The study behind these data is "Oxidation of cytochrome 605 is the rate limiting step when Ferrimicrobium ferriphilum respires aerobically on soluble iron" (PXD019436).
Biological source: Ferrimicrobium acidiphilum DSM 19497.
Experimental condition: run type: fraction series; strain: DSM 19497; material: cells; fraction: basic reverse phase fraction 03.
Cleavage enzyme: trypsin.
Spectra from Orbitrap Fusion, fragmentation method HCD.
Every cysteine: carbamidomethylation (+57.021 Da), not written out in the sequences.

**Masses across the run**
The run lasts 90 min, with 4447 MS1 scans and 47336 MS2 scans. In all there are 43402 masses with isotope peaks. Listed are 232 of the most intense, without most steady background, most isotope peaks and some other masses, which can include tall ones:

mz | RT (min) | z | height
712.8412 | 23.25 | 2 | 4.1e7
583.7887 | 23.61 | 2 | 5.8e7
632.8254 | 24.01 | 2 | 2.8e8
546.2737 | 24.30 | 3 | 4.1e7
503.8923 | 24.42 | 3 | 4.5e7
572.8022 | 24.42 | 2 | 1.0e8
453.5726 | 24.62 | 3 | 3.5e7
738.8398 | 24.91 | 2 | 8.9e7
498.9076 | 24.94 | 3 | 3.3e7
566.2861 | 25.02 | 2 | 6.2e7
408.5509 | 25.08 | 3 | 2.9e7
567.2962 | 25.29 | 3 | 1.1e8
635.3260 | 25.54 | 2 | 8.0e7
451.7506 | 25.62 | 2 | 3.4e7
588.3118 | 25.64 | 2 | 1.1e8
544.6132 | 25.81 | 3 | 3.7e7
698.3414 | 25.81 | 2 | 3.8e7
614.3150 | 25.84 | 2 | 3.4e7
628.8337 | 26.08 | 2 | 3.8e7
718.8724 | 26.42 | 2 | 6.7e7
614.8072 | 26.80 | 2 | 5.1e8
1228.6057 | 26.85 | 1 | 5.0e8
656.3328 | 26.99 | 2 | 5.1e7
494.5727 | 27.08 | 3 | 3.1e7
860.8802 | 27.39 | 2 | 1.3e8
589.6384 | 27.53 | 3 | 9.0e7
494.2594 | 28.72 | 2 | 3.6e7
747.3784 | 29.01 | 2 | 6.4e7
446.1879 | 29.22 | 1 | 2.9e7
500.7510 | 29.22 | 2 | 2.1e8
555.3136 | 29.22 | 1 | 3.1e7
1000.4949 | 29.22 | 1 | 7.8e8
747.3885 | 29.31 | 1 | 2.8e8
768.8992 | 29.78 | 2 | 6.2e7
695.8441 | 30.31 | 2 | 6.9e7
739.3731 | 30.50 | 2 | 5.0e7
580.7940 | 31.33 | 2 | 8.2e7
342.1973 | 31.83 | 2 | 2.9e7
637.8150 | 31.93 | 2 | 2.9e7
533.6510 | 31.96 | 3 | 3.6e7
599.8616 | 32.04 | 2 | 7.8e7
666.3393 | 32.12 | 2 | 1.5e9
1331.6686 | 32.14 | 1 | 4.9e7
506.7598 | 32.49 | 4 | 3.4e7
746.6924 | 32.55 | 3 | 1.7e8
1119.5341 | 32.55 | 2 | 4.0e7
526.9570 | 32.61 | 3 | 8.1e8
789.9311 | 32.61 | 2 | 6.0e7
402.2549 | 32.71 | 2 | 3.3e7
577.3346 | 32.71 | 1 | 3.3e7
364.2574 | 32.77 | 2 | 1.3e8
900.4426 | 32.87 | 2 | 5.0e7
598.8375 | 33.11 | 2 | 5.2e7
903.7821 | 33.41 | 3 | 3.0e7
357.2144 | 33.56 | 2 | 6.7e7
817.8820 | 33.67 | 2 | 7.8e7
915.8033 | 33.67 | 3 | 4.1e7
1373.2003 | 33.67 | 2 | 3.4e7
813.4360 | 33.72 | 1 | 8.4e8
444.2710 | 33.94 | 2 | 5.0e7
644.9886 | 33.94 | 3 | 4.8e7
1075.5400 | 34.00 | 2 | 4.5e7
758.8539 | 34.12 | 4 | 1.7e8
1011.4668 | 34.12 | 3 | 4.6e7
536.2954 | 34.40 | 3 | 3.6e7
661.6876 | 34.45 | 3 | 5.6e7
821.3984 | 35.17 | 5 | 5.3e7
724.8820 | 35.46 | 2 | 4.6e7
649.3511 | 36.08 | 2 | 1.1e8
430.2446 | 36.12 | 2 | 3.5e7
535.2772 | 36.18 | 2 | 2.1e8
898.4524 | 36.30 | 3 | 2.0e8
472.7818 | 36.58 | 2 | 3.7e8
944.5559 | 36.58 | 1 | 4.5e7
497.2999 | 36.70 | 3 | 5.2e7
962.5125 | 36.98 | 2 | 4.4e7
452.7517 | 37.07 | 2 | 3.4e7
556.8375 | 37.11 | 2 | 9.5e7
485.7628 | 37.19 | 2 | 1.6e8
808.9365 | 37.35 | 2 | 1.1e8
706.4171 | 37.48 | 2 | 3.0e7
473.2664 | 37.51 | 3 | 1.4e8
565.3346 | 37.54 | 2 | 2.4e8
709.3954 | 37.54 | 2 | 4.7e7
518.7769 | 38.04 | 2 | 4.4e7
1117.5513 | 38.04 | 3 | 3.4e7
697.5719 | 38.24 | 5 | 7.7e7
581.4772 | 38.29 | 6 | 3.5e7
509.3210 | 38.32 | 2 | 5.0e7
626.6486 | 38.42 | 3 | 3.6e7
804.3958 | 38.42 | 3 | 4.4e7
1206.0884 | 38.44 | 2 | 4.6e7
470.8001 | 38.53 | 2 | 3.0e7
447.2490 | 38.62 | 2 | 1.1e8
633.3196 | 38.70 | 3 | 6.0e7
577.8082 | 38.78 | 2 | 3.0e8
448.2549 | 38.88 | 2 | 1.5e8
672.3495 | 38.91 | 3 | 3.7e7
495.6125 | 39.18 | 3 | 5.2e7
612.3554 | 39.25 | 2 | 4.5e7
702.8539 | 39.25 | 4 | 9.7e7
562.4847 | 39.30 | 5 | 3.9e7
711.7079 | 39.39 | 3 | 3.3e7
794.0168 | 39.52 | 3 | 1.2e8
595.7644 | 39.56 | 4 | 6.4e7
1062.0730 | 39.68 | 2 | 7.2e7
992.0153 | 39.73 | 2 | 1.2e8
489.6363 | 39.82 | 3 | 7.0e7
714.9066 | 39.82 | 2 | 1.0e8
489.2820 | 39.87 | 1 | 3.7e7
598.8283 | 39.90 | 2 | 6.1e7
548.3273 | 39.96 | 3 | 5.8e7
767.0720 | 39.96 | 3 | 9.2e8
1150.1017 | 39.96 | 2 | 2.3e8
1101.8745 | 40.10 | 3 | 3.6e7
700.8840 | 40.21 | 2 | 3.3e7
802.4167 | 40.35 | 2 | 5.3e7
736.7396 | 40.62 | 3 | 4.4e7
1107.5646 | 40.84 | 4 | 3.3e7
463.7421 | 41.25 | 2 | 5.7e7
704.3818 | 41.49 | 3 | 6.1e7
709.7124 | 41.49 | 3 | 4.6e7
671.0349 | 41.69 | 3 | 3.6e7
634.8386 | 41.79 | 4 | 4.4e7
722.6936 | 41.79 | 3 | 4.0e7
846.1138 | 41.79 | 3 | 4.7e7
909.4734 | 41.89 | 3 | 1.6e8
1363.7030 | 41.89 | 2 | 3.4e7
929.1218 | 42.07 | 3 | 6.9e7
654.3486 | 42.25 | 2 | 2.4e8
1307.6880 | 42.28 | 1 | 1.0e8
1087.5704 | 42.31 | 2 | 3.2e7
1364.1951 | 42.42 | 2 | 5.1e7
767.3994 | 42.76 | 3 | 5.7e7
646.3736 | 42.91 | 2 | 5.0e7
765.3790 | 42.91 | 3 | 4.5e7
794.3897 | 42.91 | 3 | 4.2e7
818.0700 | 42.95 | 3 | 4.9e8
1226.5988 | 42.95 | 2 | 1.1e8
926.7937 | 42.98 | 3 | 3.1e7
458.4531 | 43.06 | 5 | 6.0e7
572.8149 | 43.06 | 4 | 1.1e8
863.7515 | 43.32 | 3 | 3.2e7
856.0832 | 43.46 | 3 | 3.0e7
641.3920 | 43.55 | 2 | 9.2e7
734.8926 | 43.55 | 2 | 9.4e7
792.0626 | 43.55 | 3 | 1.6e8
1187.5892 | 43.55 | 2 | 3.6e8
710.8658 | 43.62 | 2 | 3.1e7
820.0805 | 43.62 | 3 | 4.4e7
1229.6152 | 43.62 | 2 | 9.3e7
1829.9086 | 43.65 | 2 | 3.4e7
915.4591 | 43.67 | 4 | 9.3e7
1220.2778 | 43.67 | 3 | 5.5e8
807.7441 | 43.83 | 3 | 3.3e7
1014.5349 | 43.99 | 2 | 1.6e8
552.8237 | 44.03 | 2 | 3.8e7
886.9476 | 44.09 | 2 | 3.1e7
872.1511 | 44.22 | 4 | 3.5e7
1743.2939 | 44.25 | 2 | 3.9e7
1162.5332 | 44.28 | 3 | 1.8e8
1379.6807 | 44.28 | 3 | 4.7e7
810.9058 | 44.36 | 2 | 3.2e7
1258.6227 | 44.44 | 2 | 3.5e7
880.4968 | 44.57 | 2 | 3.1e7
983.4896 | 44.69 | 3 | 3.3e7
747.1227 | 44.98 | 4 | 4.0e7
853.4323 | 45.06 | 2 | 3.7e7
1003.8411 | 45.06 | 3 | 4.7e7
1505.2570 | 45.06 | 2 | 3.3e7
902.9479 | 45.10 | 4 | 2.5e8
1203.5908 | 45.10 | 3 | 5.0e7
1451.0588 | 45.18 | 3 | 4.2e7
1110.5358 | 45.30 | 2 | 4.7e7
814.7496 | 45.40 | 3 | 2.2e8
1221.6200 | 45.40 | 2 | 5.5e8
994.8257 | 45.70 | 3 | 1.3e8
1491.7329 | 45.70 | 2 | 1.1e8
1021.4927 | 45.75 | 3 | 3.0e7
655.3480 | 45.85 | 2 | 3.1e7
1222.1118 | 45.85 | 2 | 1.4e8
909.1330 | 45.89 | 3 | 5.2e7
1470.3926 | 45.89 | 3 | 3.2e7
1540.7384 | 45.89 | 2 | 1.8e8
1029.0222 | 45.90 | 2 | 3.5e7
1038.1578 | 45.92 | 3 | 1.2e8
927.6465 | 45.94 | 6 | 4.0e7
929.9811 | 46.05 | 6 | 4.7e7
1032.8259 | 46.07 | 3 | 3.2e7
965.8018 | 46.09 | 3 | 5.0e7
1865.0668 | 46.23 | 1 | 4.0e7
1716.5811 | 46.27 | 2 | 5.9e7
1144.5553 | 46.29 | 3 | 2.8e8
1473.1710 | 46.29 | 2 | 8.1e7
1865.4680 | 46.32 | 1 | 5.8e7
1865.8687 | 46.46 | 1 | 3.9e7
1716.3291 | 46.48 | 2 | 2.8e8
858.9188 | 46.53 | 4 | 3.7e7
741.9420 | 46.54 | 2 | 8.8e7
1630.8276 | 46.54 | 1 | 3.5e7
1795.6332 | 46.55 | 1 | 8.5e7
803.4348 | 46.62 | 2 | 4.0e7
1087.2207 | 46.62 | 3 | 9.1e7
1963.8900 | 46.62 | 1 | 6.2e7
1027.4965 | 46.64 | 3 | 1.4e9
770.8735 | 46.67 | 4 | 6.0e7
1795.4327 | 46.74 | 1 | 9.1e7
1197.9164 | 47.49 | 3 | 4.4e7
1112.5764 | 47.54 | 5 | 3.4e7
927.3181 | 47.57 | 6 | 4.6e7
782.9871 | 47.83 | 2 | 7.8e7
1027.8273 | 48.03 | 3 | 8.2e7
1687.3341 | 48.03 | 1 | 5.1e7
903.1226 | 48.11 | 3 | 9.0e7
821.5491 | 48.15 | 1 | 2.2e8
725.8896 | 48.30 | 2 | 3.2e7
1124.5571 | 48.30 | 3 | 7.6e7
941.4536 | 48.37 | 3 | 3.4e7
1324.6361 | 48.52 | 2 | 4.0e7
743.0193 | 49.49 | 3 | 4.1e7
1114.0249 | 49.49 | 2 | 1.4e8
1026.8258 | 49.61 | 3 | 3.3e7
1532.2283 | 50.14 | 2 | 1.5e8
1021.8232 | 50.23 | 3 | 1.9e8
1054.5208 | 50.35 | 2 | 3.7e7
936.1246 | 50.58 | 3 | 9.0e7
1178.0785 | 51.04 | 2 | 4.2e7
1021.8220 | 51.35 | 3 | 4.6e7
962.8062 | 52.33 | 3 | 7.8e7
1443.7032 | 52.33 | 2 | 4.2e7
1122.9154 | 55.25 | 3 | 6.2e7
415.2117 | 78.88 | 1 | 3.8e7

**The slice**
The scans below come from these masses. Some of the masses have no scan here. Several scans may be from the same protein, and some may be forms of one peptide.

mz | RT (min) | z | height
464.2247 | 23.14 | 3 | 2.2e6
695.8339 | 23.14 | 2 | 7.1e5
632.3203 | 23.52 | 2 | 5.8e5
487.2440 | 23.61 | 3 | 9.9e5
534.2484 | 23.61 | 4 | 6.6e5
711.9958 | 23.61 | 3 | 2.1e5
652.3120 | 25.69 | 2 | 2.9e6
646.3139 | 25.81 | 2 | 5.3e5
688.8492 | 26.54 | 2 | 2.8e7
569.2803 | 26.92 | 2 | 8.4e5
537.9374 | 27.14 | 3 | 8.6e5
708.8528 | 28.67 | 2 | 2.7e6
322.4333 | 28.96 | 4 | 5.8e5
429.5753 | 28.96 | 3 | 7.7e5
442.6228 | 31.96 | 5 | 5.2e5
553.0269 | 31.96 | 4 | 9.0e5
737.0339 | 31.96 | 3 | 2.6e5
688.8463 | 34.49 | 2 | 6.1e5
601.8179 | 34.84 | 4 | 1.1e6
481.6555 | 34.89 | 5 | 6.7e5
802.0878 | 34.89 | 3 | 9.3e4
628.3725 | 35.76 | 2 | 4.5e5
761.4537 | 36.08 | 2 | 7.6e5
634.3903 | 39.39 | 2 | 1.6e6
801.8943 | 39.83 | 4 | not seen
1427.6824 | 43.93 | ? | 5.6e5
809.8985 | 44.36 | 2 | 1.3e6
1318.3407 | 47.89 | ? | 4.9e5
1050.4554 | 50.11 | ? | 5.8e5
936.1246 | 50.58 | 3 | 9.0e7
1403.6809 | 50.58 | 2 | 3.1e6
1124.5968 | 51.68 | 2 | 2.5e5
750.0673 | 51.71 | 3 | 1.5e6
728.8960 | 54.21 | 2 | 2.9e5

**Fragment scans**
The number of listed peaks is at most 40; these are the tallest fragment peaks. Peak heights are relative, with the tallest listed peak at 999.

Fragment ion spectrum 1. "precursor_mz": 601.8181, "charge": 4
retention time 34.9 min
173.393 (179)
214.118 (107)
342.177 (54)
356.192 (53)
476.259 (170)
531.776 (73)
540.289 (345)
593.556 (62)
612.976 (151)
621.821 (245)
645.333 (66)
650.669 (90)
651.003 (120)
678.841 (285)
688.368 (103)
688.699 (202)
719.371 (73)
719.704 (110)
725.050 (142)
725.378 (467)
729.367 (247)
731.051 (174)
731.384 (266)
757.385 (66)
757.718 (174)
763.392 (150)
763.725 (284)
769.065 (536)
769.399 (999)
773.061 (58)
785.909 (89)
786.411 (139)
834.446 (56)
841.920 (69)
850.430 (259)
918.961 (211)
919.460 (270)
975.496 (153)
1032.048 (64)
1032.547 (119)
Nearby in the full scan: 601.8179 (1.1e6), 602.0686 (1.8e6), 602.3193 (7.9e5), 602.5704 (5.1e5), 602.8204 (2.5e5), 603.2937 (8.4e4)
Top candidate: VNQLLHELTNYQESLGHRPR
Confidence: 99%
Protein: GTPase Obg (obg, A0A0D8FXR1)
Fragment matches:
  769.399 y19+++ isotope
  769.065 y19+++
  540.289 y9++
  678.841 y11++
  919.460 y15++ isotope
  731.384 y18+++ isotope
  850.430 y14++
  729.367 y12++
  621.821 y10++
  918.961 y15++
  688.699 y17+++ isotope
  731.051 y18+++
  476.259 y8++
  975.496 y16++
  612.976 y15+++
  786.411 y13++ isotope
  651.003 y16+++ isotope
  1032.547 y17++ isotope
  214.118 b2+
  688.368 y17+++
  650.669 y16+++
  785.909 y13++
  531.776 y9-NH3++
  841.920 y14-NH3++
  1032.048 y17++
  834.446 b7+
  342.177 b3+
  356.192 int NQL

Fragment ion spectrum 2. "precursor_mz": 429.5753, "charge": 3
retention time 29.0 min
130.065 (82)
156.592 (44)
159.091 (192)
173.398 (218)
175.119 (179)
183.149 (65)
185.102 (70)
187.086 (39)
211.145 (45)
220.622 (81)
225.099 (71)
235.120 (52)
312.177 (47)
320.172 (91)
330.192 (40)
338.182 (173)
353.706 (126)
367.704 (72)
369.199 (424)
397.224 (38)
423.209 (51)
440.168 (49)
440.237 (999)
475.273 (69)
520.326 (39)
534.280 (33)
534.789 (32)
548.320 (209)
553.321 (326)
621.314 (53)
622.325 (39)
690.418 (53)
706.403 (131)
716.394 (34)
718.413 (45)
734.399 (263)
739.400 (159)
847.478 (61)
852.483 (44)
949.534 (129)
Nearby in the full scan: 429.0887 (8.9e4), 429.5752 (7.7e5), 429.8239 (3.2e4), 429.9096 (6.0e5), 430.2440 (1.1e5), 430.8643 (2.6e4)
Top candidate: LSHPLWLAGHR
Confidence: 99%
Protein: Serine acetyltransferase (cysE, A0A0D8FQY3)
Fragment matches:
  440.237 y4+
  369.199 y3+
  553.321 y5+
  734.399 b6+
  548.320 b5+
  159.091 immonium W
  175.119 y1+
  338.182 b3+
  739.400 y6+
  706.403 a6+
  949.534 y8+
  320.172 b3-H2O+
  220.622 y4++
  367.704 b6++
  225.099 int SH
  185.102 y3++
  475.273 y8++
  183.149 int PL-CO
  847.478 b7+
  235.120 int HP
  423.209 y4-NH3+
  312.177 y2+
  211.145 int PL
  852.483 y7+
  156.592 y2++
  520.326 a5+
  397.224 int PLW
  716.394 b6-H2O+
  534.280 int HPLW

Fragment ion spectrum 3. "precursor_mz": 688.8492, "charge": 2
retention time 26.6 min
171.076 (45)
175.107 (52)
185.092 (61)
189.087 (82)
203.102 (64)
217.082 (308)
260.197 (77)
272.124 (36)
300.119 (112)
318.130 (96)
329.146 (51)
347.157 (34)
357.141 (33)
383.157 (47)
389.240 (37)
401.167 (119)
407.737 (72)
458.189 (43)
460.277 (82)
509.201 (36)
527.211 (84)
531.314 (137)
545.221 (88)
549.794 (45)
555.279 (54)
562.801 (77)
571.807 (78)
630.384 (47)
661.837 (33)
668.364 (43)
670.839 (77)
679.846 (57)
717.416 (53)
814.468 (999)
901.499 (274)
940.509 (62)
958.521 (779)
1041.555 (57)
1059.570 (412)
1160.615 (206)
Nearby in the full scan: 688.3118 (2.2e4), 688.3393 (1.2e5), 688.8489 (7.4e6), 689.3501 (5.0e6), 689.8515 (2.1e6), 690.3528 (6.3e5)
Top candidate: no peptide assigned

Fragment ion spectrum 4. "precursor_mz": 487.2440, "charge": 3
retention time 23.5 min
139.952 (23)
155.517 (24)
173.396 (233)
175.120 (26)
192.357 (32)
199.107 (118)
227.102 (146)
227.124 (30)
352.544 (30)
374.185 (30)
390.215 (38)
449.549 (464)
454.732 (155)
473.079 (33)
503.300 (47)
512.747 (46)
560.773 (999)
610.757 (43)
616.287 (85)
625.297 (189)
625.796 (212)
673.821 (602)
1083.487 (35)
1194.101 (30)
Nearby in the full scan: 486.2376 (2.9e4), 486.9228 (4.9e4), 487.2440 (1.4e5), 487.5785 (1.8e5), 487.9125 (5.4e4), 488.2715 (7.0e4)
Top candidate: IPEPDESYPTRR
Confidence: 99%
Protein: Protease 2 (ptrB, A0A0D8FYJ7)
Fragment matches:
  560.773 y9++
  673.821 y11++
  449.549 y11+++
  625.796 y10++ isotope
  625.297 y10++
  454.732 y7++
  227.102 int PE
  199.107 int PT
  616.287 y10-H2O++
  390.215 y6++
  374.185 y9+++
  175.120 y1+

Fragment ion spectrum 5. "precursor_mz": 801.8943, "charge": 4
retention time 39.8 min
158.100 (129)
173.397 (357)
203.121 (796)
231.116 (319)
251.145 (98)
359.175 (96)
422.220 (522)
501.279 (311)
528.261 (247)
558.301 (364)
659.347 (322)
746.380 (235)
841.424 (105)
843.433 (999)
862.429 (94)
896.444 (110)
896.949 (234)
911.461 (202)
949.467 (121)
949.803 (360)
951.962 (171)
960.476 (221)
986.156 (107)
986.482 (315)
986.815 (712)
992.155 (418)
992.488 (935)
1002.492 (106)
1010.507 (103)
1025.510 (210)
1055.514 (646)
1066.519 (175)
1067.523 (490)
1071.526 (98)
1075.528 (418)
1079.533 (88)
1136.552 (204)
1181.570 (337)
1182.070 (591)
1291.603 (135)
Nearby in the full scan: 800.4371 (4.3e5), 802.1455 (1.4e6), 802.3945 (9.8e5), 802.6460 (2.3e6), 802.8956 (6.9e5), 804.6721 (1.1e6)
Top candidate: MVQDFSLLHPLIDGHGNFGAPDPSTGPAASR
Confidence: 90%
Protein: DNA topoisomerase (ATP-hydrolyzing) (gyrA, A0A0D8FTI6)
Fragment matches:
  843.433 y9+
  992.488 y29+++ isotope
  203.121 a2+
  1055.514 y11+
  1182.070 b22++ isotope
  422.220 y9++
  1067.523 y22++
  992.155 y29+++
  1075.528 b20++
  558.301 y6+
  949.803 y28+++ isotope
  1181.570 b22++
  659.347 y7+
  231.116 b2+
  501.279 y5+
  528.261 y11++
  746.380 y8+
  1066.519 b20-H2O++
  949.467 y28+++
  1002.492 b18-H2O++
  251.145 y5++
  1071.526 b9+
  359.175 b3+

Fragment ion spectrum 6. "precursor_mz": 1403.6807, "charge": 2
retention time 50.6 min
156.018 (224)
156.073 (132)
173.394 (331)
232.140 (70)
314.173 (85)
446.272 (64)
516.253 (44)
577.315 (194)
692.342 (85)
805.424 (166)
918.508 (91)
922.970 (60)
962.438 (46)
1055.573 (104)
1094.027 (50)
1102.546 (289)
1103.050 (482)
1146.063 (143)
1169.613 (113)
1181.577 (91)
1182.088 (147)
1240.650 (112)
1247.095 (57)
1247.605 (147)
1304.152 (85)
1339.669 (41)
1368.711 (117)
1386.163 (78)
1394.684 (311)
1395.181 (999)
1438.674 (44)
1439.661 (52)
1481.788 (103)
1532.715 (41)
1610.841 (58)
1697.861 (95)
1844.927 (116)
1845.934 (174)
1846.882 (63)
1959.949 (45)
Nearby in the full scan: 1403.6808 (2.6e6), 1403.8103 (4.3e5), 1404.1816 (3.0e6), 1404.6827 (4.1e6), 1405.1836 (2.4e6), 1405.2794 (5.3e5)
Top candidate: EALMASPFDFSELQANHILDMTLGR
Confidence: 99%
Protein: DNA topoisomerase (ATP-hydrolyzing) (gyrA, A0A0D8FTI6)
Fragment matches:
  1395.181 parent-NH3++
  1103.050 y19++ isotope
  1394.684 parent-H2O++
  1102.546 y19++
  577.315 y5+
  1845.934 y16+ isotope
  805.424 y7+
  1182.088 y21++ isotope
  1247.605 y22++ isotope
  1146.063 y20++
  1368.711 y12+
  1844.927 y16+
  1169.613 y10+
  1240.650 y11+
  1055.573 y9+
  1481.788 y13+
  1697.861 y15+
  1181.577 y21++
  918.508 y8+
  314.173 b3+
  692.342 y6+
  232.140 y2+
  446.272 y4+
  922.970 y16++
  1610.841 y14+
  1247.095 y22++
  1094.027 y19-NH3++
  962.438 b9+
  1959.949 y17+
  516.253 b5+
  1438.674 b13+

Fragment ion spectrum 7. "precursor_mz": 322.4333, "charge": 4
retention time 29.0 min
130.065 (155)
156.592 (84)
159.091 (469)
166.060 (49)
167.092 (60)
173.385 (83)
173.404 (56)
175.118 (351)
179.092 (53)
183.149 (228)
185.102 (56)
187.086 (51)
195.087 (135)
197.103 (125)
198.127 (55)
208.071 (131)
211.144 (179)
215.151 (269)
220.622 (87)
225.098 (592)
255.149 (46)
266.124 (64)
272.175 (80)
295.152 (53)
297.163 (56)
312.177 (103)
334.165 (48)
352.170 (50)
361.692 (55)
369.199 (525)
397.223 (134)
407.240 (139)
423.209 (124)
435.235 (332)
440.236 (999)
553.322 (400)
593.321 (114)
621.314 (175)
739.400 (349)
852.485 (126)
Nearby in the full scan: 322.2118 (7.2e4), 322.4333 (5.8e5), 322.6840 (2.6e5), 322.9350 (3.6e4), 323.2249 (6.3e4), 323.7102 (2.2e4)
The same neutral mass as scan 2, in a different charge state and at about the same time. The peaks in common include that scan's y2++, y3+, y3++, y4+, y4++, y5+, y6+ and y7+.
Top candidate: LSHPLWLAGHR
Confidence: 99%
Protein: Serine acetyltransferase (cysE, A0A0D8FQY3)
Fragment matches:
  440.236 y4+
  225.098 int SH
  369.199 y3+
  159.091 immonium W
  553.322 y5+
  175.118 y1+
  739.400 y6+
  435.235 b4+
  183.149 int PL-CO
  211.144 int PL
  407.240 a4+
  195.087 int GH
  397.223 int PLW
  852.485 y7+
  197.103 int SH-CO
  423.209 y4-NH3+
  312.177 y2+
  220.622 y4++
  156.592 y2++
  266.124 int AGH
  167.092 int GH-CO
  185.102 y3++
  361.692 y6-NH3++
  295.152 y2-NH3+
  352.170 y3-NH3+

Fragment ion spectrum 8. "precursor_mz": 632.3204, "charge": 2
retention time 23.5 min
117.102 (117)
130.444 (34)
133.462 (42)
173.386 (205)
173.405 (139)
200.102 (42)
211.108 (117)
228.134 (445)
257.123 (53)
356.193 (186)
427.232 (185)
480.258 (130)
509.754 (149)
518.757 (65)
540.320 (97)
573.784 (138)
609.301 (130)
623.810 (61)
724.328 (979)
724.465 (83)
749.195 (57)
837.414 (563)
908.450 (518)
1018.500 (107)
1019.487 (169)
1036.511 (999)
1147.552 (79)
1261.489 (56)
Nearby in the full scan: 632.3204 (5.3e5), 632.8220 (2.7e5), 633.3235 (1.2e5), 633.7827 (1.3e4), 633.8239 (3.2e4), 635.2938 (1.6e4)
Top candidate: VQQAIN[+0.9840]EAYAR
Confidence: 99%
Protein: NADH-quinone oxidoreductase subunit 1 (nqo1, A0A0D8FWY3)
Fragment matches:
  1036.511 y9+
  724.328 y6+
  837.414 y7+
  908.450 y8+
  228.134 b2+
  356.193 b3+
  427.232 b4+
  1019.487 y9-NH3+
  509.754 y9-H2O++
  573.784 y10-H2O++
  609.301 y5+
  480.258 y4+
  211.108 b2-NH3+
  1018.500 b9+
  540.320 b5+
  1147.552 y10-NH3+
  518.757 y9++
  623.810 parent-NH3++
  200.102 int QA

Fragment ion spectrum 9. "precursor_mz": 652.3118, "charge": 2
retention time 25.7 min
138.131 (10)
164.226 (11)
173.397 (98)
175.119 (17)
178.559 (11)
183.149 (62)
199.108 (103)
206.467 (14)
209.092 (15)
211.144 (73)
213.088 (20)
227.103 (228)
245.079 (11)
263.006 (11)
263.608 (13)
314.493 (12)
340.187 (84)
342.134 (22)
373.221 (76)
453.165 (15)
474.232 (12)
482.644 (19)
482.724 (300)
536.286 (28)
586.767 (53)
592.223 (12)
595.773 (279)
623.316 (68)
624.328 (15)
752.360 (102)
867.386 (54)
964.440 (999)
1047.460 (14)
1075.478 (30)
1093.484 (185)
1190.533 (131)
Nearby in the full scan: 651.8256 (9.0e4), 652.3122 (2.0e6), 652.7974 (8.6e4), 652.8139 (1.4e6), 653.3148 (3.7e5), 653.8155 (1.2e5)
Against scan 4, the neutral mass is about 156.10 Da lighter. The peaks in common include that scan's y1+. Shifted by that mass, divided by the ion's charge: that scan's y9++ to 482.724 (y8++ here), y11++ to 595.773 (y10++ here).
Top candidate: IPEPDESYPTR
Confidence: 99%
Protein: Protease 2 (ptrB, A0A0D8FYJ7)
Fragment matches:
  964.440 y8+
  482.724 y8++
  595.773 y10++
  227.103 int PE
  1093.484 y9+
  1190.533 y10+
  199.108 int PT
  752.360 y6+
  340.187 b3+
  373.221 y3+
  211.144 b2+
  623.316 y5+
  183.149 a2+
  867.386 y7+
  586.767 y10-H2O++
  1075.478 y9-H2O+
  536.286 y4+
  342.134 int EPD
  213.088 int PD
  175.119 y1+
  209.092 int PE-H2O
  592.223 int PDESY
  245.079 int DE

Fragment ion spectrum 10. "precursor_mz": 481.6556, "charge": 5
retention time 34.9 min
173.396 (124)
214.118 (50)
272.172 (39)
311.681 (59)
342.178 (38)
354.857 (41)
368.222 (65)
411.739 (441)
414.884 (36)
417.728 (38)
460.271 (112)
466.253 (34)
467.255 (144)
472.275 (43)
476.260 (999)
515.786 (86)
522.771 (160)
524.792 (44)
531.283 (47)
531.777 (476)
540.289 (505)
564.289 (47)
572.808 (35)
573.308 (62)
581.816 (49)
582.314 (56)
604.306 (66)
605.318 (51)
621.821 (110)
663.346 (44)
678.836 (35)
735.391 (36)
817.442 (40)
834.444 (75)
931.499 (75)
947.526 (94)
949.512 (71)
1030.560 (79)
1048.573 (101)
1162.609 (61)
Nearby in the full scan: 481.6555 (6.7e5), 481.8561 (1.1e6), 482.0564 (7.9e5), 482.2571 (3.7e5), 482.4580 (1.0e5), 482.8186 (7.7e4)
Same neutral mass as scan 1, at another charge and at about the same time. The peaks in common include scan 1's b2+, b3+, b7+, y8++, y9++, y10++ and y11++.
Top candidate: VNQLLHELTNYQESLGHRPR
Confidence: 99%
Protein: GTPase Obg (obg, A0A0D8FXR1)
Fragment matches:
  476.260 y8++
  540.289 y9++
  531.777 y9-NH3++
  411.739 y7++
  467.255 y8-H2O++
  621.821 y10++
  1048.573 b9+
  947.526 b8+
  515.786 b9-H2O++
  1030.560 b9-H2O+
  834.444 b7+
  368.222 y6++
  573.308 b10-NH3++
  1162.609 b10+
  311.681 y5++
  582.314 b10++ isotope
  605.318 y5-NH3+
  214.118 b2+
  581.816 b10++
  531.283 y9-H2O++
  663.346 b11++
  524.792 b9++
  272.172 y2+
  417.728 b7++
  342.178 b3+
  414.884 y10+++
  678.836 y11++
  572.808 b10-H2O++

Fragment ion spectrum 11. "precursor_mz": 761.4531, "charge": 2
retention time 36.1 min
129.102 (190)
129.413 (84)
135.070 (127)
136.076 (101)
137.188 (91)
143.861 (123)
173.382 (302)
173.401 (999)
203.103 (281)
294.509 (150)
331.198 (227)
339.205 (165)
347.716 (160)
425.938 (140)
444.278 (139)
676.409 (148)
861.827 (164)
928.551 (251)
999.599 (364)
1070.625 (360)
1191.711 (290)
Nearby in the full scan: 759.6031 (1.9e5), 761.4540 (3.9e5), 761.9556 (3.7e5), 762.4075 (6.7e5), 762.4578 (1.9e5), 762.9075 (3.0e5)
Top candidate: IGPALAAGNTLVLKPS
Confidence: 99%
Protein: Gamma-aminobutyraldehyde dehydrogenase (prr, A0A0D8FY51)
Fragment matches:
  999.599 y10+
  1070.625 y11+
  1191.711 b13+
  203.103 y2+
  928.551 y9+
  331.198 y3+
  339.205 b4+
  676.409 y14++
  444.278 y4+

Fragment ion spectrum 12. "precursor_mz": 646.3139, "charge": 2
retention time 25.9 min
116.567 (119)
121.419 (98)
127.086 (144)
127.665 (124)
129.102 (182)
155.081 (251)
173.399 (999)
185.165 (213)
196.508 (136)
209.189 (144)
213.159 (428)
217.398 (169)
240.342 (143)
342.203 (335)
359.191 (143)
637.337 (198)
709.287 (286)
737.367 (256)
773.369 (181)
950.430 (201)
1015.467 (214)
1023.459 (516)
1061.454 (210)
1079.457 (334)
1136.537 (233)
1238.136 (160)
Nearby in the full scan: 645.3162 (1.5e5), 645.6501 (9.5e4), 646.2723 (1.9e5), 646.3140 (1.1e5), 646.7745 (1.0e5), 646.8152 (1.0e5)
Top candidate: LVELQEEM[+15.9949]ER
Confidence: 65%
Protein: DNA topoisomerase (ATP-hydrolyzing) (gyrA, A0A0D8FTI6), if the peptide is right
Fragment matches:
  213.159 b2+
  342.203 b3+
  1079.457 y8+
  709.287 y5+
  1015.467 y8-CH4SO+
  185.165 a2+
  1061.454 y8-H2O+
  950.430 y7+

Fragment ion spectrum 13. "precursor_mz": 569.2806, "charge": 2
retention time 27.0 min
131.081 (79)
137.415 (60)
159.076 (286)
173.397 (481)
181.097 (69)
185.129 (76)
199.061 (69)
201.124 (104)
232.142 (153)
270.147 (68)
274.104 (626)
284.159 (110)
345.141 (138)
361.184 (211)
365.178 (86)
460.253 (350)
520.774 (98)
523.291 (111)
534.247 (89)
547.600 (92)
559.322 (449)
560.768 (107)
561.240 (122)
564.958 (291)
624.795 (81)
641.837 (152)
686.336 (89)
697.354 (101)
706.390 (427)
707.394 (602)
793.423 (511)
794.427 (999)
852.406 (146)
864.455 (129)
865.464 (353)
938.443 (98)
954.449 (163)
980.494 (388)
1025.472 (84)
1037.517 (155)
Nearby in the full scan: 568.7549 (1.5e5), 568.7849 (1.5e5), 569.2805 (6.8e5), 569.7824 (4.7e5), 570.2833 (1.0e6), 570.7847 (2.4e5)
Top candidate: TGDASFVVEGR
Confidence: 99%
Protein: GTPase Obg (obg, A0A0D8FXR1)
Fragment matches:
  274.104 b3+
  793.423 y7+
  559.322 y5+
  706.390 y6+
  460.253 y4+
  159.076 b2+
  361.184 y3+
  232.142 y2+
  345.141 b4+
  864.455 y8+
  560.768 parent-NH3++
  131.081 a2+

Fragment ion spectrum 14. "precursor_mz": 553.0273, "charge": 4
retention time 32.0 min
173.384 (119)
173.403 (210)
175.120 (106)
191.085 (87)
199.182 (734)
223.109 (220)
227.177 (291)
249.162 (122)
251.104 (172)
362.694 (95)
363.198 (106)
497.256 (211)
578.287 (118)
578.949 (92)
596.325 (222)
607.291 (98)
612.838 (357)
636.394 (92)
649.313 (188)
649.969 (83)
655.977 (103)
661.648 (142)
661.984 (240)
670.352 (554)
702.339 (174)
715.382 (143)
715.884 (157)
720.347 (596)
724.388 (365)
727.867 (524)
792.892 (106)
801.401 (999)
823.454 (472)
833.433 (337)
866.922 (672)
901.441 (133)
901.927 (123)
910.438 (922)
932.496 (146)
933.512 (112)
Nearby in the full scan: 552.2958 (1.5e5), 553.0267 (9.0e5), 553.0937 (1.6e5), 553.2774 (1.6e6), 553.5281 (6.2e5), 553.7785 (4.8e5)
Top candidate: ILYSMFDN[+0.9840]GYRPDRPHVK
Confidence: 90%
Protein: DNA topoisomerase (ATP-hydrolyzing) (gyrA, A0A0D8FTI6)
Fragment matches:
  801.401 y13++
  910.438 y15++
  199.182 a2+
  866.922 y14++
  670.352 y11++
  727.867 y12++
  612.838 y10++
  227.177 b2+
  661.984 y16+++ isotope
  223.109 int YS-CO
  251.104 int YS
  661.648 y16+++
  901.441 y15-H2O++
  901.927 y15-NH3++
  578.287 y14+++
  792.892 y13-NH3++
  607.291 y15+++
  636.394 y5+

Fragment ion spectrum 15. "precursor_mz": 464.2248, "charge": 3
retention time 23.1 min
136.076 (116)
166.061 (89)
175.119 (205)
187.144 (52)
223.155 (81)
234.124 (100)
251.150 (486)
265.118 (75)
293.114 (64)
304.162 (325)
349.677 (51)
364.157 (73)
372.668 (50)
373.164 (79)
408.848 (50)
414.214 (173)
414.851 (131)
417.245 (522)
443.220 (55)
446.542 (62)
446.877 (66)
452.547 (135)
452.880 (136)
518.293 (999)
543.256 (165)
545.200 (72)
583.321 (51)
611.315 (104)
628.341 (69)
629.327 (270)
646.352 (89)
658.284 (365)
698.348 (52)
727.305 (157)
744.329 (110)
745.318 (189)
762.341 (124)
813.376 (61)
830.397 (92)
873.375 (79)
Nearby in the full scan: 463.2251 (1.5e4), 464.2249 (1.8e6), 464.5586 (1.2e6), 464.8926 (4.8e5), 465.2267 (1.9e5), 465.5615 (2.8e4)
Top candidate: LHYEDSQTLER
Confidence: 99%
Protein: NADH-quinone oxidoreductase subunit 1 (nqo1, A0A0D8FWY3)
Fragment matches:
  518.293 y4+
  417.245 y3+
  251.150 b2+
  658.284 b5+
  304.162 y2+
  629.327 y5-NH3+
  175.119 y1+
  745.318 b6+
  414.214 b3+
  543.256 b4+
  727.305 b6-H2O+
  136.076 immonium Y
  830.397 y7-H2O+
  646.352 y5+
  223.155 a2+
  373.164 b6++
  873.375 b7+
  265.118 int YE-CO
  364.157 b6-H2O++
  545.200 int HYED
  628.341 y5-H2O+
  293.114 int YE

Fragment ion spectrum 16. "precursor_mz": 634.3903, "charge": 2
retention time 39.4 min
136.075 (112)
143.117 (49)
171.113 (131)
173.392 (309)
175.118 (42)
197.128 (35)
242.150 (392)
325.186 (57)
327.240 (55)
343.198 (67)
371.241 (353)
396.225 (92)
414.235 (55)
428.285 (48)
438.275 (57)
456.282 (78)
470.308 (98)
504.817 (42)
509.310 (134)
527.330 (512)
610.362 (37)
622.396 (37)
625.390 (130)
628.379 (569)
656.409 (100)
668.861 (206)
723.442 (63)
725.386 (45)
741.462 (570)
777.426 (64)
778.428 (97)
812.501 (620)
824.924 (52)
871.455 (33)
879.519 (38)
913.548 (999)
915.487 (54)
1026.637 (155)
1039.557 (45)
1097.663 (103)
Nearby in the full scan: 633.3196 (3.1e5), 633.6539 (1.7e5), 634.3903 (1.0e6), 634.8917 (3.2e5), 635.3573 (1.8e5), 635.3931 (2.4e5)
Top candidate: GLALTALTGVPVR
Confidence: 99%
Protein: Putative diguanylate cyclase YfiN (yfiN, A0A0D8FU95)
Fragment matches:
  913.548 y9+
  812.501 y8+
  628.379 y6+
  527.330 y5+
  242.150 b3+
  371.241 y3+
  1026.637 y10+
  509.310 b6-H2O+
  171.113 b2+
  625.390 parent-H2O++
  1097.663 y11+
  470.308 y4+
  456.282 b5+
  343.198 int ALTG
  723.442 b8-H2O+
  438.275 b5-H2O+
  143.117 a2+
  428.285 a5+
  175.118 y1+
  504.817 y10-H2O++
  879.519 b10-H2O+
  622.396 b7-H2O+
  610.362 y6-H2O+
  197.128 int VP

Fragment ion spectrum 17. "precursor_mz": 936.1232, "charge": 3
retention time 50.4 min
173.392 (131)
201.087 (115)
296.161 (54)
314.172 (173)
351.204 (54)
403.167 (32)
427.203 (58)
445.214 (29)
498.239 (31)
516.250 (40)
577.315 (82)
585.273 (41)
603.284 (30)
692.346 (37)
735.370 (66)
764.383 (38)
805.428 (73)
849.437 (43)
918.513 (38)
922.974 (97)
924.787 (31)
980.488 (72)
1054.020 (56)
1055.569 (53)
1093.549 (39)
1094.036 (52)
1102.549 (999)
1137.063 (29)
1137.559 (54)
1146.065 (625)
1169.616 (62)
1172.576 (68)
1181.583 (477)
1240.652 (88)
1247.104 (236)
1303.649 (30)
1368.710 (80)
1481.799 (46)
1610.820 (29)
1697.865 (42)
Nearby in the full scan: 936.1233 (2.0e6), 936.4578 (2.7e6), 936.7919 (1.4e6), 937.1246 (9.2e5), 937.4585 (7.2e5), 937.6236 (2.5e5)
Same neutral mass as scan 6, at another charge and at about the same time. Recurring here: that scan's y12+, y13+, y15+, y16++, y19++, y20++, y21++ and y22++.
Top candidate: EALMASPFDFSELQANHILDMTLGR
Confidence: 99%
Protein: DNA topoisomerase (ATP-hydrolyzing) (gyrA, A0A0D8FTI6)
Fragment matches:
  1102.549 y19++
  1146.065 y20++
  1181.583 y21++
  1247.104 y22++
  314.172 b3+
  201.087 b2+
  922.974 y16++
  1240.652 y11+
  577.315 y5+
  1368.710 y12+
  805.428 y7+
  980.488 y17++
  1172.576 y21-H2O++
  1169.616 y10+
  427.203 b4-H2O+
  1054.020 y18++
  296.161 b3-H2O+
  1137.559 y20-NH3++
  1055.569 y9+
  1094.036 y19-NH3++
  1481.799 y13+
  849.437 y15++
  1697.865 y15+
  585.273 b6-H2O+
  516.250 b5+
  1093.549 y19-H2O++
  918.513 y8+
  692.346 y6+
  498.239 b5-H2O+
  1303.649 y23++
  603.284 b6+
  445.214 b4+
  1137.063 y20-H2O++

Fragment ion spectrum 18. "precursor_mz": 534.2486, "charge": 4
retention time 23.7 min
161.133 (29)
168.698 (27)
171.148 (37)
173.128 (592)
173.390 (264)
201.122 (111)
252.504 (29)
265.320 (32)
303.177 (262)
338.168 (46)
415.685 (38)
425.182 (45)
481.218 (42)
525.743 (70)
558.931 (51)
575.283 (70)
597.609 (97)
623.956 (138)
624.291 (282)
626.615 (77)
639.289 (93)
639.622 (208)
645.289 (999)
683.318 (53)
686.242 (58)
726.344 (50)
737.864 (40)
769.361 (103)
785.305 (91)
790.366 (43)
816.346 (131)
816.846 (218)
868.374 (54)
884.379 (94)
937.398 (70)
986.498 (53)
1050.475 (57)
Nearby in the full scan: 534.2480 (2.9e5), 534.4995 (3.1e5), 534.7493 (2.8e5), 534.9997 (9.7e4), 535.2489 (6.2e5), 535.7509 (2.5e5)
Top candidate: SLGSDHSSDVVLM[+15.9949]DEKDQR
Confidence: 99%
Protein: Protease 2 (ptrB, A0A0D8FYJ7)
Fragment matches:
  645.289 y17+++
  173.128 a2+
  303.177 y2+
  201.122 b2+
  769.361 y13++
  575.283 y9++
  525.743 y8++
  937.398 y7+
  1050.475 y8+
  558.931 y14+++
  338.168 y5++
  790.366 y6+

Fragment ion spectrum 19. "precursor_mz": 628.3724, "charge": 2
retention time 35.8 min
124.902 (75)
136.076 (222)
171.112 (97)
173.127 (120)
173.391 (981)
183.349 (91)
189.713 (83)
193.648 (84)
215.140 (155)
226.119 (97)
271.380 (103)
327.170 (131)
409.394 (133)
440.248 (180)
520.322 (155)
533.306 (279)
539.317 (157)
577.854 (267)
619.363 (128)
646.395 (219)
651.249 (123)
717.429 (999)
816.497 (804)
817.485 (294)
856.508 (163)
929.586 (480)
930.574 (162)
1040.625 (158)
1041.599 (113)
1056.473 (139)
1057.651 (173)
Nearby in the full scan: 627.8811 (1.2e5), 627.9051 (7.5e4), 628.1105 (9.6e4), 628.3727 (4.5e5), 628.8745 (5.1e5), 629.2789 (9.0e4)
Top candidate: TPQLVAITGSLR
Confidence: 99%
Protein: Gamma-aminobutyraldehyde dehydrogenase (prr, A0A0D8FY51)
Fragment matches:
  717.429 y7+
  816.497 y8+
  929.586 y9+
  533.306 y5+
  577.854 y11++
  646.395 y6+
  440.248 b4+
  1057.651 y10+
  1040.625 y10-NH3+
  539.317 b5+
  520.322 y10-H2O++
  215.140 int IT
  327.170 b3+
  619.363 parent-H2O++
  171.112 a2+
  226.119 int PQ

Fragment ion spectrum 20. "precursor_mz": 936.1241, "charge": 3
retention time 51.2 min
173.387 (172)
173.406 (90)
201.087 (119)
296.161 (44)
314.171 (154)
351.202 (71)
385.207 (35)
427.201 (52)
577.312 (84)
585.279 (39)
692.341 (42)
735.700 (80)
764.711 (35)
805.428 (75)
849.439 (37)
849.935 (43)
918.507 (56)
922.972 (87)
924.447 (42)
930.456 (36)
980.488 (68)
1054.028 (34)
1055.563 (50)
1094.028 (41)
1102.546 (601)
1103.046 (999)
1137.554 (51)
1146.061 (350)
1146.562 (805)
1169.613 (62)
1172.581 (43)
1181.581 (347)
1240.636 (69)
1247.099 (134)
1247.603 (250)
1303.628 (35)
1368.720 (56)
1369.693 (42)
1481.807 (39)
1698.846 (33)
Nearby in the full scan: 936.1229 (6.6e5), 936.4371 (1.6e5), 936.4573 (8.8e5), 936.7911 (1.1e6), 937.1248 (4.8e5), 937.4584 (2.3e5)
The same precursor as scan 17. Recurring here: scan 17's y16++, y17++, y18++, y19++, y20++, y21++, y22++ and y23++.
Top candidate: EALMASPFDFSELQANHILDMTLGR
Confidence: 99%
Protein: DNA topoisomerase (ATP-hydrolyzing) (gyrA, A0A0D8FTI6)
Fragment matches:
  1103.046 y19++ isotope
  1146.562 y20++ isotope
  1102.546 y19++
  1146.061 y20++
  1181.581 y21++
  1247.603 y22++ isotope
  314.171 b3+
  1247.099 y22++
  201.087 b2+
  922.972 y16++
  577.312 y5+
  805.428 y7+
  1240.636 y11+
  980.488 y17++
  1169.613 y10+
  1368.720 y12+
  918.507 y8+
  427.201 b4-H2O+
  1137.554 y20-NH3++
  1055.563 y9+
  296.161 b3-H2O+
  849.935 y15++ isotope
  1172.581 y21-H2O++
  692.341 y6+
  1094.028 y19-NH3++
  1481.807 y13+
  585.279 b6-H2O+
  849.439 y15++
  930.456 parent-NH3+++
  1303.628 y23++
  1054.028 y18++

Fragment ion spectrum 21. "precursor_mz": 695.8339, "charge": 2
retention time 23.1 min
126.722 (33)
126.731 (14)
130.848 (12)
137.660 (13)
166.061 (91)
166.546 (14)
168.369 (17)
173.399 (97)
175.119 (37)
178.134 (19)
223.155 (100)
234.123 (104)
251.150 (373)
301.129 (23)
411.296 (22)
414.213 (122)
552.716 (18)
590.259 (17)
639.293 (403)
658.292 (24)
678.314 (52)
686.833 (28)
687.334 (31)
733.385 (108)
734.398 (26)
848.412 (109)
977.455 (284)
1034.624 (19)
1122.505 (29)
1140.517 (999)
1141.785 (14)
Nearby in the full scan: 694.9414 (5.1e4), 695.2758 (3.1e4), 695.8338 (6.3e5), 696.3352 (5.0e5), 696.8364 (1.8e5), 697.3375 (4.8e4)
Same neutral mass as scan 15, at another charge and at about the same time. The peaks in common include that scan's b2+, b3+ and y1+.
Top candidate: LHYEDSQTLER
Confidence: 99%
Protein: NADH-quinone oxidoreductase subunit 1 (nqo1, A0A0D8FWY3)
Fragment matches:
  1140.517 y9+
  639.293 y10++
  251.150 b2+
  977.455 y8+
  414.213 b3+
  848.412 y7+
  733.385 y6+
  223.155 a2+
  175.119 y1+
  687.334 parent-H2O++ isotope
  1122.505 y9-H2O+
  686.833 parent-H2O++
  301.129 int HY

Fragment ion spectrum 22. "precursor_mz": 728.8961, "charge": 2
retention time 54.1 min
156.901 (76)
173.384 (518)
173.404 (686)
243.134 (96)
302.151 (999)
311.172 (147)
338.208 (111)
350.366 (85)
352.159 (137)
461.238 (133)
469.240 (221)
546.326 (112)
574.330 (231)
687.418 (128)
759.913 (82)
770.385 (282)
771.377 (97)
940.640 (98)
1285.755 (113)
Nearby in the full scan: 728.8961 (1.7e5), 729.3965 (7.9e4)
Top candidate: ELLAFIPGGVSAPW
Confidence: 90%
Protein: NADH-quinone oxidoreductase subunit 1 (nqo1, A0A0D8FWY3)
Fragment matches:
  302.151 y2+
  770.385 y8+
  574.330 b5+
  469.240 int PGGVSA
  311.172 int PGGV
  546.326 a5+
  338.208 b3-H2O+
  243.134 b2+

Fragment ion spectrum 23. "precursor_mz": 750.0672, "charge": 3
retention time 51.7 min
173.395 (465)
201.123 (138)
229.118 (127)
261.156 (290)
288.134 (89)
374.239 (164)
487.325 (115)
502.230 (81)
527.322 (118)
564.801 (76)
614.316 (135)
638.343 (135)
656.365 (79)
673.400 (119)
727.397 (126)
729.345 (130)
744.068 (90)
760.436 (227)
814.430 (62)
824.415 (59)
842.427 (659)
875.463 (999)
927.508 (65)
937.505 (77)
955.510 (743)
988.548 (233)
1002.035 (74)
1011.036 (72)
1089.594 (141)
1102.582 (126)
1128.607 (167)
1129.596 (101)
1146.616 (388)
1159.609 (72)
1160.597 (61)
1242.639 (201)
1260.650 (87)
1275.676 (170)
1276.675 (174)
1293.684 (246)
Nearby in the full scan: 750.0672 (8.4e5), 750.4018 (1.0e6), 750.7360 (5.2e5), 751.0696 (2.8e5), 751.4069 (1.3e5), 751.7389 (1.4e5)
Top candidate: DLAEKGDLIFGTIDSWLINK
Confidence: 99%
Protein: Glycerol kinase (glpK2, A0A0D8FQZ6)
Fragment matches:
  875.463 y7+
  955.510 b9+
  842.427 b8+
  1146.616 y10+
  261.156 y2+
  1293.684 y11+
  988.548 y8+
  760.436 y6+
  1242.639 b12-H2O+
  1276.675 y11-H2O+ isotope
  1275.676 y11-H2O+
  1128.607 y10-H2O+
  374.239 y3+
  1089.594 y9+
  201.123 a2+
  614.316 b6+
  638.343 y11-H2O++
  729.345 b7+
  229.118 b2+
  1102.582 b10+
  673.400 y5+
  487.325 y4+
  1129.596 y10-NH3+
  744.068 parent-H2O+++
  1260.650 b12+
  502.230 int IDSW
  937.505 b9-H2O+
  564.801 y10-H2O++
  1002.035 y18-NH3++
  1159.609 b11+
  814.430 a8+
  824.415 b8-H2O+

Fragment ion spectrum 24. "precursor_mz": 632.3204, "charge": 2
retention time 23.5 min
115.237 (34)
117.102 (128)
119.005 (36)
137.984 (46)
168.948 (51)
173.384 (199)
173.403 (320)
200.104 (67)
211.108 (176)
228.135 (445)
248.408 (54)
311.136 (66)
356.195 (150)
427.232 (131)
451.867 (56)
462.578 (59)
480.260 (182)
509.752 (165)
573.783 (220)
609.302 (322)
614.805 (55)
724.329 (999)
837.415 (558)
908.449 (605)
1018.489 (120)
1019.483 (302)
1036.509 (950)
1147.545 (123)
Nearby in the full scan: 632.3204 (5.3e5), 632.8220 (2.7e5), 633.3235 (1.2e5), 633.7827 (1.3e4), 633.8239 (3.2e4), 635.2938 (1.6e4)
The same precursor as scan 8 and at about the same time. Shared peaks include scan 8's b4+, b9+, y4+, y5+, y6+, y7+, y8+ and y9+.
Top candidate: VQQAIN[+0.9840]EAYAR
Confidence: 99%
Protein: NADH-quinone oxidoreductase subunit 1 (nqo1, A0A0D8FWY3)
Fragment matches:
  724.329 y6+
  1036.509 y9+
  908.449 y8+
  837.415 y7+
  228.135 b2+
  609.302 y5+
  1019.483 y9-NH3+
  573.783 y10-H2O++
  480.260 y4+
  211.108 b2-NH3+
  509.752 y9-H2O++
  356.195 b3+
  427.232 b4+
  1147.545 y10-NH3+
  1018.489 b9+
  200.104 int QA

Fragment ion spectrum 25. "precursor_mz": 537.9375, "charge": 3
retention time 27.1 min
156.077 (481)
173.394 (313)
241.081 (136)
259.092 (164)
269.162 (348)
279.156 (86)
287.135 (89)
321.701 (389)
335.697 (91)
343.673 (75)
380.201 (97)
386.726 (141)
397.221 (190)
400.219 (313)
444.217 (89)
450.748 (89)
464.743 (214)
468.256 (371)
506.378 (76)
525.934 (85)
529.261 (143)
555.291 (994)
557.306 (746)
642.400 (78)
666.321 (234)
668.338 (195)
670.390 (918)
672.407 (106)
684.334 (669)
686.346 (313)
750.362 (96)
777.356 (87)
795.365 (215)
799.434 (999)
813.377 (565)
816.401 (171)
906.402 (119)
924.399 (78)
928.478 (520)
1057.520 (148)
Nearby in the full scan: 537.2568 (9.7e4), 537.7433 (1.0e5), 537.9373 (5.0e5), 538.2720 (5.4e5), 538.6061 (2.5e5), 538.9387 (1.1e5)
Top candidate: LGRTELEEESAQLH
Confidence: 99%
Protein: DNA topoisomerase (ATP-hydrolyzing) (gyrA, A0A0D8FTI6)
Fragment matches:
  799.434 b7+
  555.291 y5+
  670.390 b6+
  557.306 b5+
  684.334 y6+
  813.377 y7+
  928.478 b8+
  156.077 y1+
  468.256 y4+
  269.162 y2+
  400.219 b7++
  666.321 y6-H2O+
  795.365 y7-H2O+
  464.743 b8++
  397.221 y3+
  259.092 int EE
  1057.520 b9+
  529.261 b9++
  241.081 int EE-H2O
  335.697 b6++
  287.135 int SAQ
  279.156 b5++
  642.400 a6+
  924.399 y8-H2O+

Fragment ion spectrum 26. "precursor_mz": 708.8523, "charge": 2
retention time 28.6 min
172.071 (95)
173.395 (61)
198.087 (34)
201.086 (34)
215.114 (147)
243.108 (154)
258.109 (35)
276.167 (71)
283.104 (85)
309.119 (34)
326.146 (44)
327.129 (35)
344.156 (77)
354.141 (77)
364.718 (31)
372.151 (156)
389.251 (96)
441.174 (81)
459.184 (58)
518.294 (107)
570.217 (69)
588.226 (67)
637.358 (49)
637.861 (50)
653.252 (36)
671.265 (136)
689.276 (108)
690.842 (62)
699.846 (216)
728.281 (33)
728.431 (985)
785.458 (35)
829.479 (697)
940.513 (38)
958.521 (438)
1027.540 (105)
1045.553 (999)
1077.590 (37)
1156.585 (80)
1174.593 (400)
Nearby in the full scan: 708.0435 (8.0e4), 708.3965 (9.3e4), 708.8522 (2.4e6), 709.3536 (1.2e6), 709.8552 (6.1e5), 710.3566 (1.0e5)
Top candidate: GGGAESETPIELTR
Confidence: 99%
Protein: Shikimate dehydrogenase (NADP(+)) (aroE, A0A0D8FXQ3)
Fragment matches:
  1045.553 y9+
  728.431 y6+
  829.479 y7+
  958.521 y8+
  1174.593 y10+
  699.846 parent-H2O++
  372.151 b5+
  243.108 b4+
  215.114 a4+
  671.265 b8-H2O+
  689.276 b8+
  518.294 y4+
  1027.540 y9-H2O+
  389.251 y3+
  172.071 b3+
  441.174 b6-H2O+
  1156.585 y10-H2O+
  354.141 b5-H2O+
  344.156 a5+
  276.167 y2+
  570.217 b7-H2O+
  588.226 b7+
  459.184 b6+
  940.513 y8-H2O+
  258.109 int GAE
  201.086 int AE

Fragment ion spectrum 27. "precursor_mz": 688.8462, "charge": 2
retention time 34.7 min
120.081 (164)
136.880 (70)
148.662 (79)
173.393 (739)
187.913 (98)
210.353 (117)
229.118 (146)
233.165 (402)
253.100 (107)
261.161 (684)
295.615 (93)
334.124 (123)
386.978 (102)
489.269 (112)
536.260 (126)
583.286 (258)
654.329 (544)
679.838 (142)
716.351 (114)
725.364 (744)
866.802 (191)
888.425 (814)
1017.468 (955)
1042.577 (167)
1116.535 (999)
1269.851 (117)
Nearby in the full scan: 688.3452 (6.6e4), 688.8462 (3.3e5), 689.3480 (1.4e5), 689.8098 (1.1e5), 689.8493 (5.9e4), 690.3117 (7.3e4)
Top candidate: LFVEYAASYSAR
Confidence: 99%
Protein: Uncharacterized protein (FEAC_09580, A0A0D8FVX7)
Fragment matches:
  1116.535 y10+
  1017.468 y9+
  888.425 y8+
  725.364 y7+
  261.161 b2+
  654.329 y6+
  233.165 a2+
  583.286 y5+
  120.081 immonium F
  229.118 int VE
  679.838 parent-H2O++
  489.269 b4+

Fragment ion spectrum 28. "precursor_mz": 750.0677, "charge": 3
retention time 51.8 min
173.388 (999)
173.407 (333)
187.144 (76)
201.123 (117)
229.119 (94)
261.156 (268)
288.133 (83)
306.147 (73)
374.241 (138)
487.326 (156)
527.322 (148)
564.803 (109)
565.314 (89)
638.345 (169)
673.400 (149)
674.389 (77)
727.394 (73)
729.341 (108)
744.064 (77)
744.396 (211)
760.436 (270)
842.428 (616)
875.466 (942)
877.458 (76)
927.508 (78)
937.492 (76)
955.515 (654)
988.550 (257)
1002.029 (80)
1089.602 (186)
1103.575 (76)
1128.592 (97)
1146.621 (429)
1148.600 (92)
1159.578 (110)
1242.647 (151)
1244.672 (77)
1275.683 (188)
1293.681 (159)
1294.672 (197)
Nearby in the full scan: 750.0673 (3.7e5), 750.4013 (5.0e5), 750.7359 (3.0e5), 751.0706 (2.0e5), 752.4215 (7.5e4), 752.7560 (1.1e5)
The same precursor as scan 23 and at about the same time. Shared peaks include scan 23's y4+, y5+, y6+, y7+, y8+, y9+, y10+ and y11+.
Top candidate: DLAEKGDLIFGTIDSWLINK
Confidence: 99%
Protein: Glycerol kinase (glpK2, A0A0D8FQZ6)
Fragment matches:
  875.466 y7+
  955.515 b9+
  842.428 b8+
  1146.621 y10+
  760.436 y6+
  261.156 y2+
  988.550 y8+
  744.396 parent-NH3+++
  1275.683 y11-H2O+
  1089.602 y9+
  638.345 y11-H2O++
  1293.681 y11+
  487.326 y4+
  1242.647 b12-H2O+
  673.400 y5+
  374.241 y3+
  201.123 a2+
  564.803 y10-H2O++
  729.341 b7+
  229.119 b2+
  288.133 int FGT-H2O
  1002.029 y18-NH3++
  744.064 parent-H2O+++
  937.492 b9-H2O+
  306.147 int FGT

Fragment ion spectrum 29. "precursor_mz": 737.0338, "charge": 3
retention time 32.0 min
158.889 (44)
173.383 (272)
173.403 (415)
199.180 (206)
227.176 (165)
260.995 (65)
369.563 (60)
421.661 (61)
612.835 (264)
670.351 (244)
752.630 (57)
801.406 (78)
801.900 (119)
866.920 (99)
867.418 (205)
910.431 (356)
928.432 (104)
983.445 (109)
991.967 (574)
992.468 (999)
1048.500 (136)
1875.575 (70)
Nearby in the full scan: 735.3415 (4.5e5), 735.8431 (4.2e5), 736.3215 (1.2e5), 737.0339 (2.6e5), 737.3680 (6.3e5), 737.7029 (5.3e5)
Same neutral mass as scan 14, in a different charge state and at about the same time. Recurring here: that scan's b2+, y10++, y11++, y13++, y14++ and y15++.
Top candidate: ILYSMFDN[+0.9840]GYRPDRPHVK
Confidence: 90%
Protein: DNA topoisomerase (ATP-hydrolyzing) (gyrA, A0A0D8FTI6)
Fragment matches:
  992.468 y16++ isotope
  991.967 y16++
  910.431 y15++
  612.835 y10++
  670.351 y11++
  199.180 a2+
  867.418 y14++ isotope
  227.176 b2+
  1048.500 y17++
  801.900 y13++ isotope
  983.445 y16-NH3++
  866.920 y14++
  801.406 y13++

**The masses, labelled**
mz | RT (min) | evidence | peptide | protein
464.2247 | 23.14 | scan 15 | LHYEDSQTLER | nqo1
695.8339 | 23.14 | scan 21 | LHYEDSQTLER | nqo1
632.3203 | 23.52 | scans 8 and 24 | VQQAIN[+0.9840]EAYAR | nqo1
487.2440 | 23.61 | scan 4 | IPEPDESYPTRR | ptrB
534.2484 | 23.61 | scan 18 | SLGSDHSSDVVLM[+15.9949]DEKDQR | ptrB
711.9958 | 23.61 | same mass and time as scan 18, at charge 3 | SLGSDHSSDVVLM[+15.9949]DEKDQR | ptrB
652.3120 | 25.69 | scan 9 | IPEPDESYPTR | ptrB
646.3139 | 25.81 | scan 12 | LVELQEEM[+15.9949]ER (uncertain) | gyrA, if the peptide is right
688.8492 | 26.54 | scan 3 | unknown | -
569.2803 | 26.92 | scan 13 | TGDASFVVEGR | obg
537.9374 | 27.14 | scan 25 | LGRTELEEESAQLH | gyrA
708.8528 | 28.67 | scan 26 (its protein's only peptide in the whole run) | GGGAESETPIELTR | aroE (rests on one peptide)
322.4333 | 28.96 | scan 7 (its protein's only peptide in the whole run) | LSHPLWLAGHR | cysE (rests on one peptide)
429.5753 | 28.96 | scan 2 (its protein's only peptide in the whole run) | LSHPLWLAGHR | cysE (rests on one peptide)
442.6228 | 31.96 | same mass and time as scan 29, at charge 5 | ILYSMFDN[+0.9840]GYRPDRPHVK | gyrA
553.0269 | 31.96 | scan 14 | ILYSMFDN[+0.9840]GYRPDRPHVK | gyrA
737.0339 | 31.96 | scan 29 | ILYSMFDN[+0.9840]GYRPDRPHVK | gyrA
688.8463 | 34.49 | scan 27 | LFVEYAASYSAR | Uncharacterized protein (A0A0D8FVX7)
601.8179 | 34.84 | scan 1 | VNQLLHELTNYQESLGHRPR | obg
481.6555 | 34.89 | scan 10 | VNQLLHELTNYQESLGHRPR | obg
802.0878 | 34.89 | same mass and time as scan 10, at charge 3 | VNQLLHELTNYQESLGHRPR | obg
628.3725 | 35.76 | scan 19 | TPQLVAITGSLR | prr
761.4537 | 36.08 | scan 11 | IGPALAAGNTLVLKPS | prr
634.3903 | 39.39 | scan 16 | GLALTALTGVPVR | yfiN
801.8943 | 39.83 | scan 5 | MVQDFSLLHPLIDGHGNFGAPDPSTGPAASR | gyrA
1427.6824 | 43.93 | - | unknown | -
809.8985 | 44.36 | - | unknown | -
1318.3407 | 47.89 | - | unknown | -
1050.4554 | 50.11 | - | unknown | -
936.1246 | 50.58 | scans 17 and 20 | EALMASPFDFSELQANHILDMTLGR | gyrA
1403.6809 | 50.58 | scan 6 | EALMASPFDFSELQANHILDMTLGR | gyrA
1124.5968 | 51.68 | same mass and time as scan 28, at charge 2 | DLAEKGDLIFGTIDSWLINK | glpK2
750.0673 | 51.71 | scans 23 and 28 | DLAEKGDLIFGTIDSWLINK | glpK2
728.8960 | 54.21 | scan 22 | ELLAFIPGGVSAPW | nqo1

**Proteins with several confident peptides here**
- Scans 1, 10 and 13: 2 peptides of GTPase Obg (obg, A0A0D8FXR1). These scans cover residues 258-277 and 360-370 of its 426 residues.
- Scans 4, 9 and 18: 3 peptides of Protease 2 (ptrB, A0A0D8FYJ7). These scans cover residues 107-118 and 240-258 of its 718 residues.
- Scans 5, 6, 14, 17, 20, 25 and 29: 4 peptides of DNA topoisomerase (ATP-hydrolyzing) (gyrA, A0A0D8FTI6). These scans cover residues 53-70, 97-127, 412-436 and 440-453 of its 820 residues. Scan 12 may belong here too.
- Scans 8, 15, 21, 22 and 24: 3 peptides of NADH-quinone oxidoreductase subunit 1 (nqo1, A0A0D8FWY3). These scans cover residues 10-20, 132-142 and 279-292 of its 431 residues.
- Scans 11 and 19: 2 peptides of Gamma-aminobutyraldehyde dehydrogenase (prr, A0A0D8FY51). These scans cover residues 162-177 and 218-229 of its 477 residues.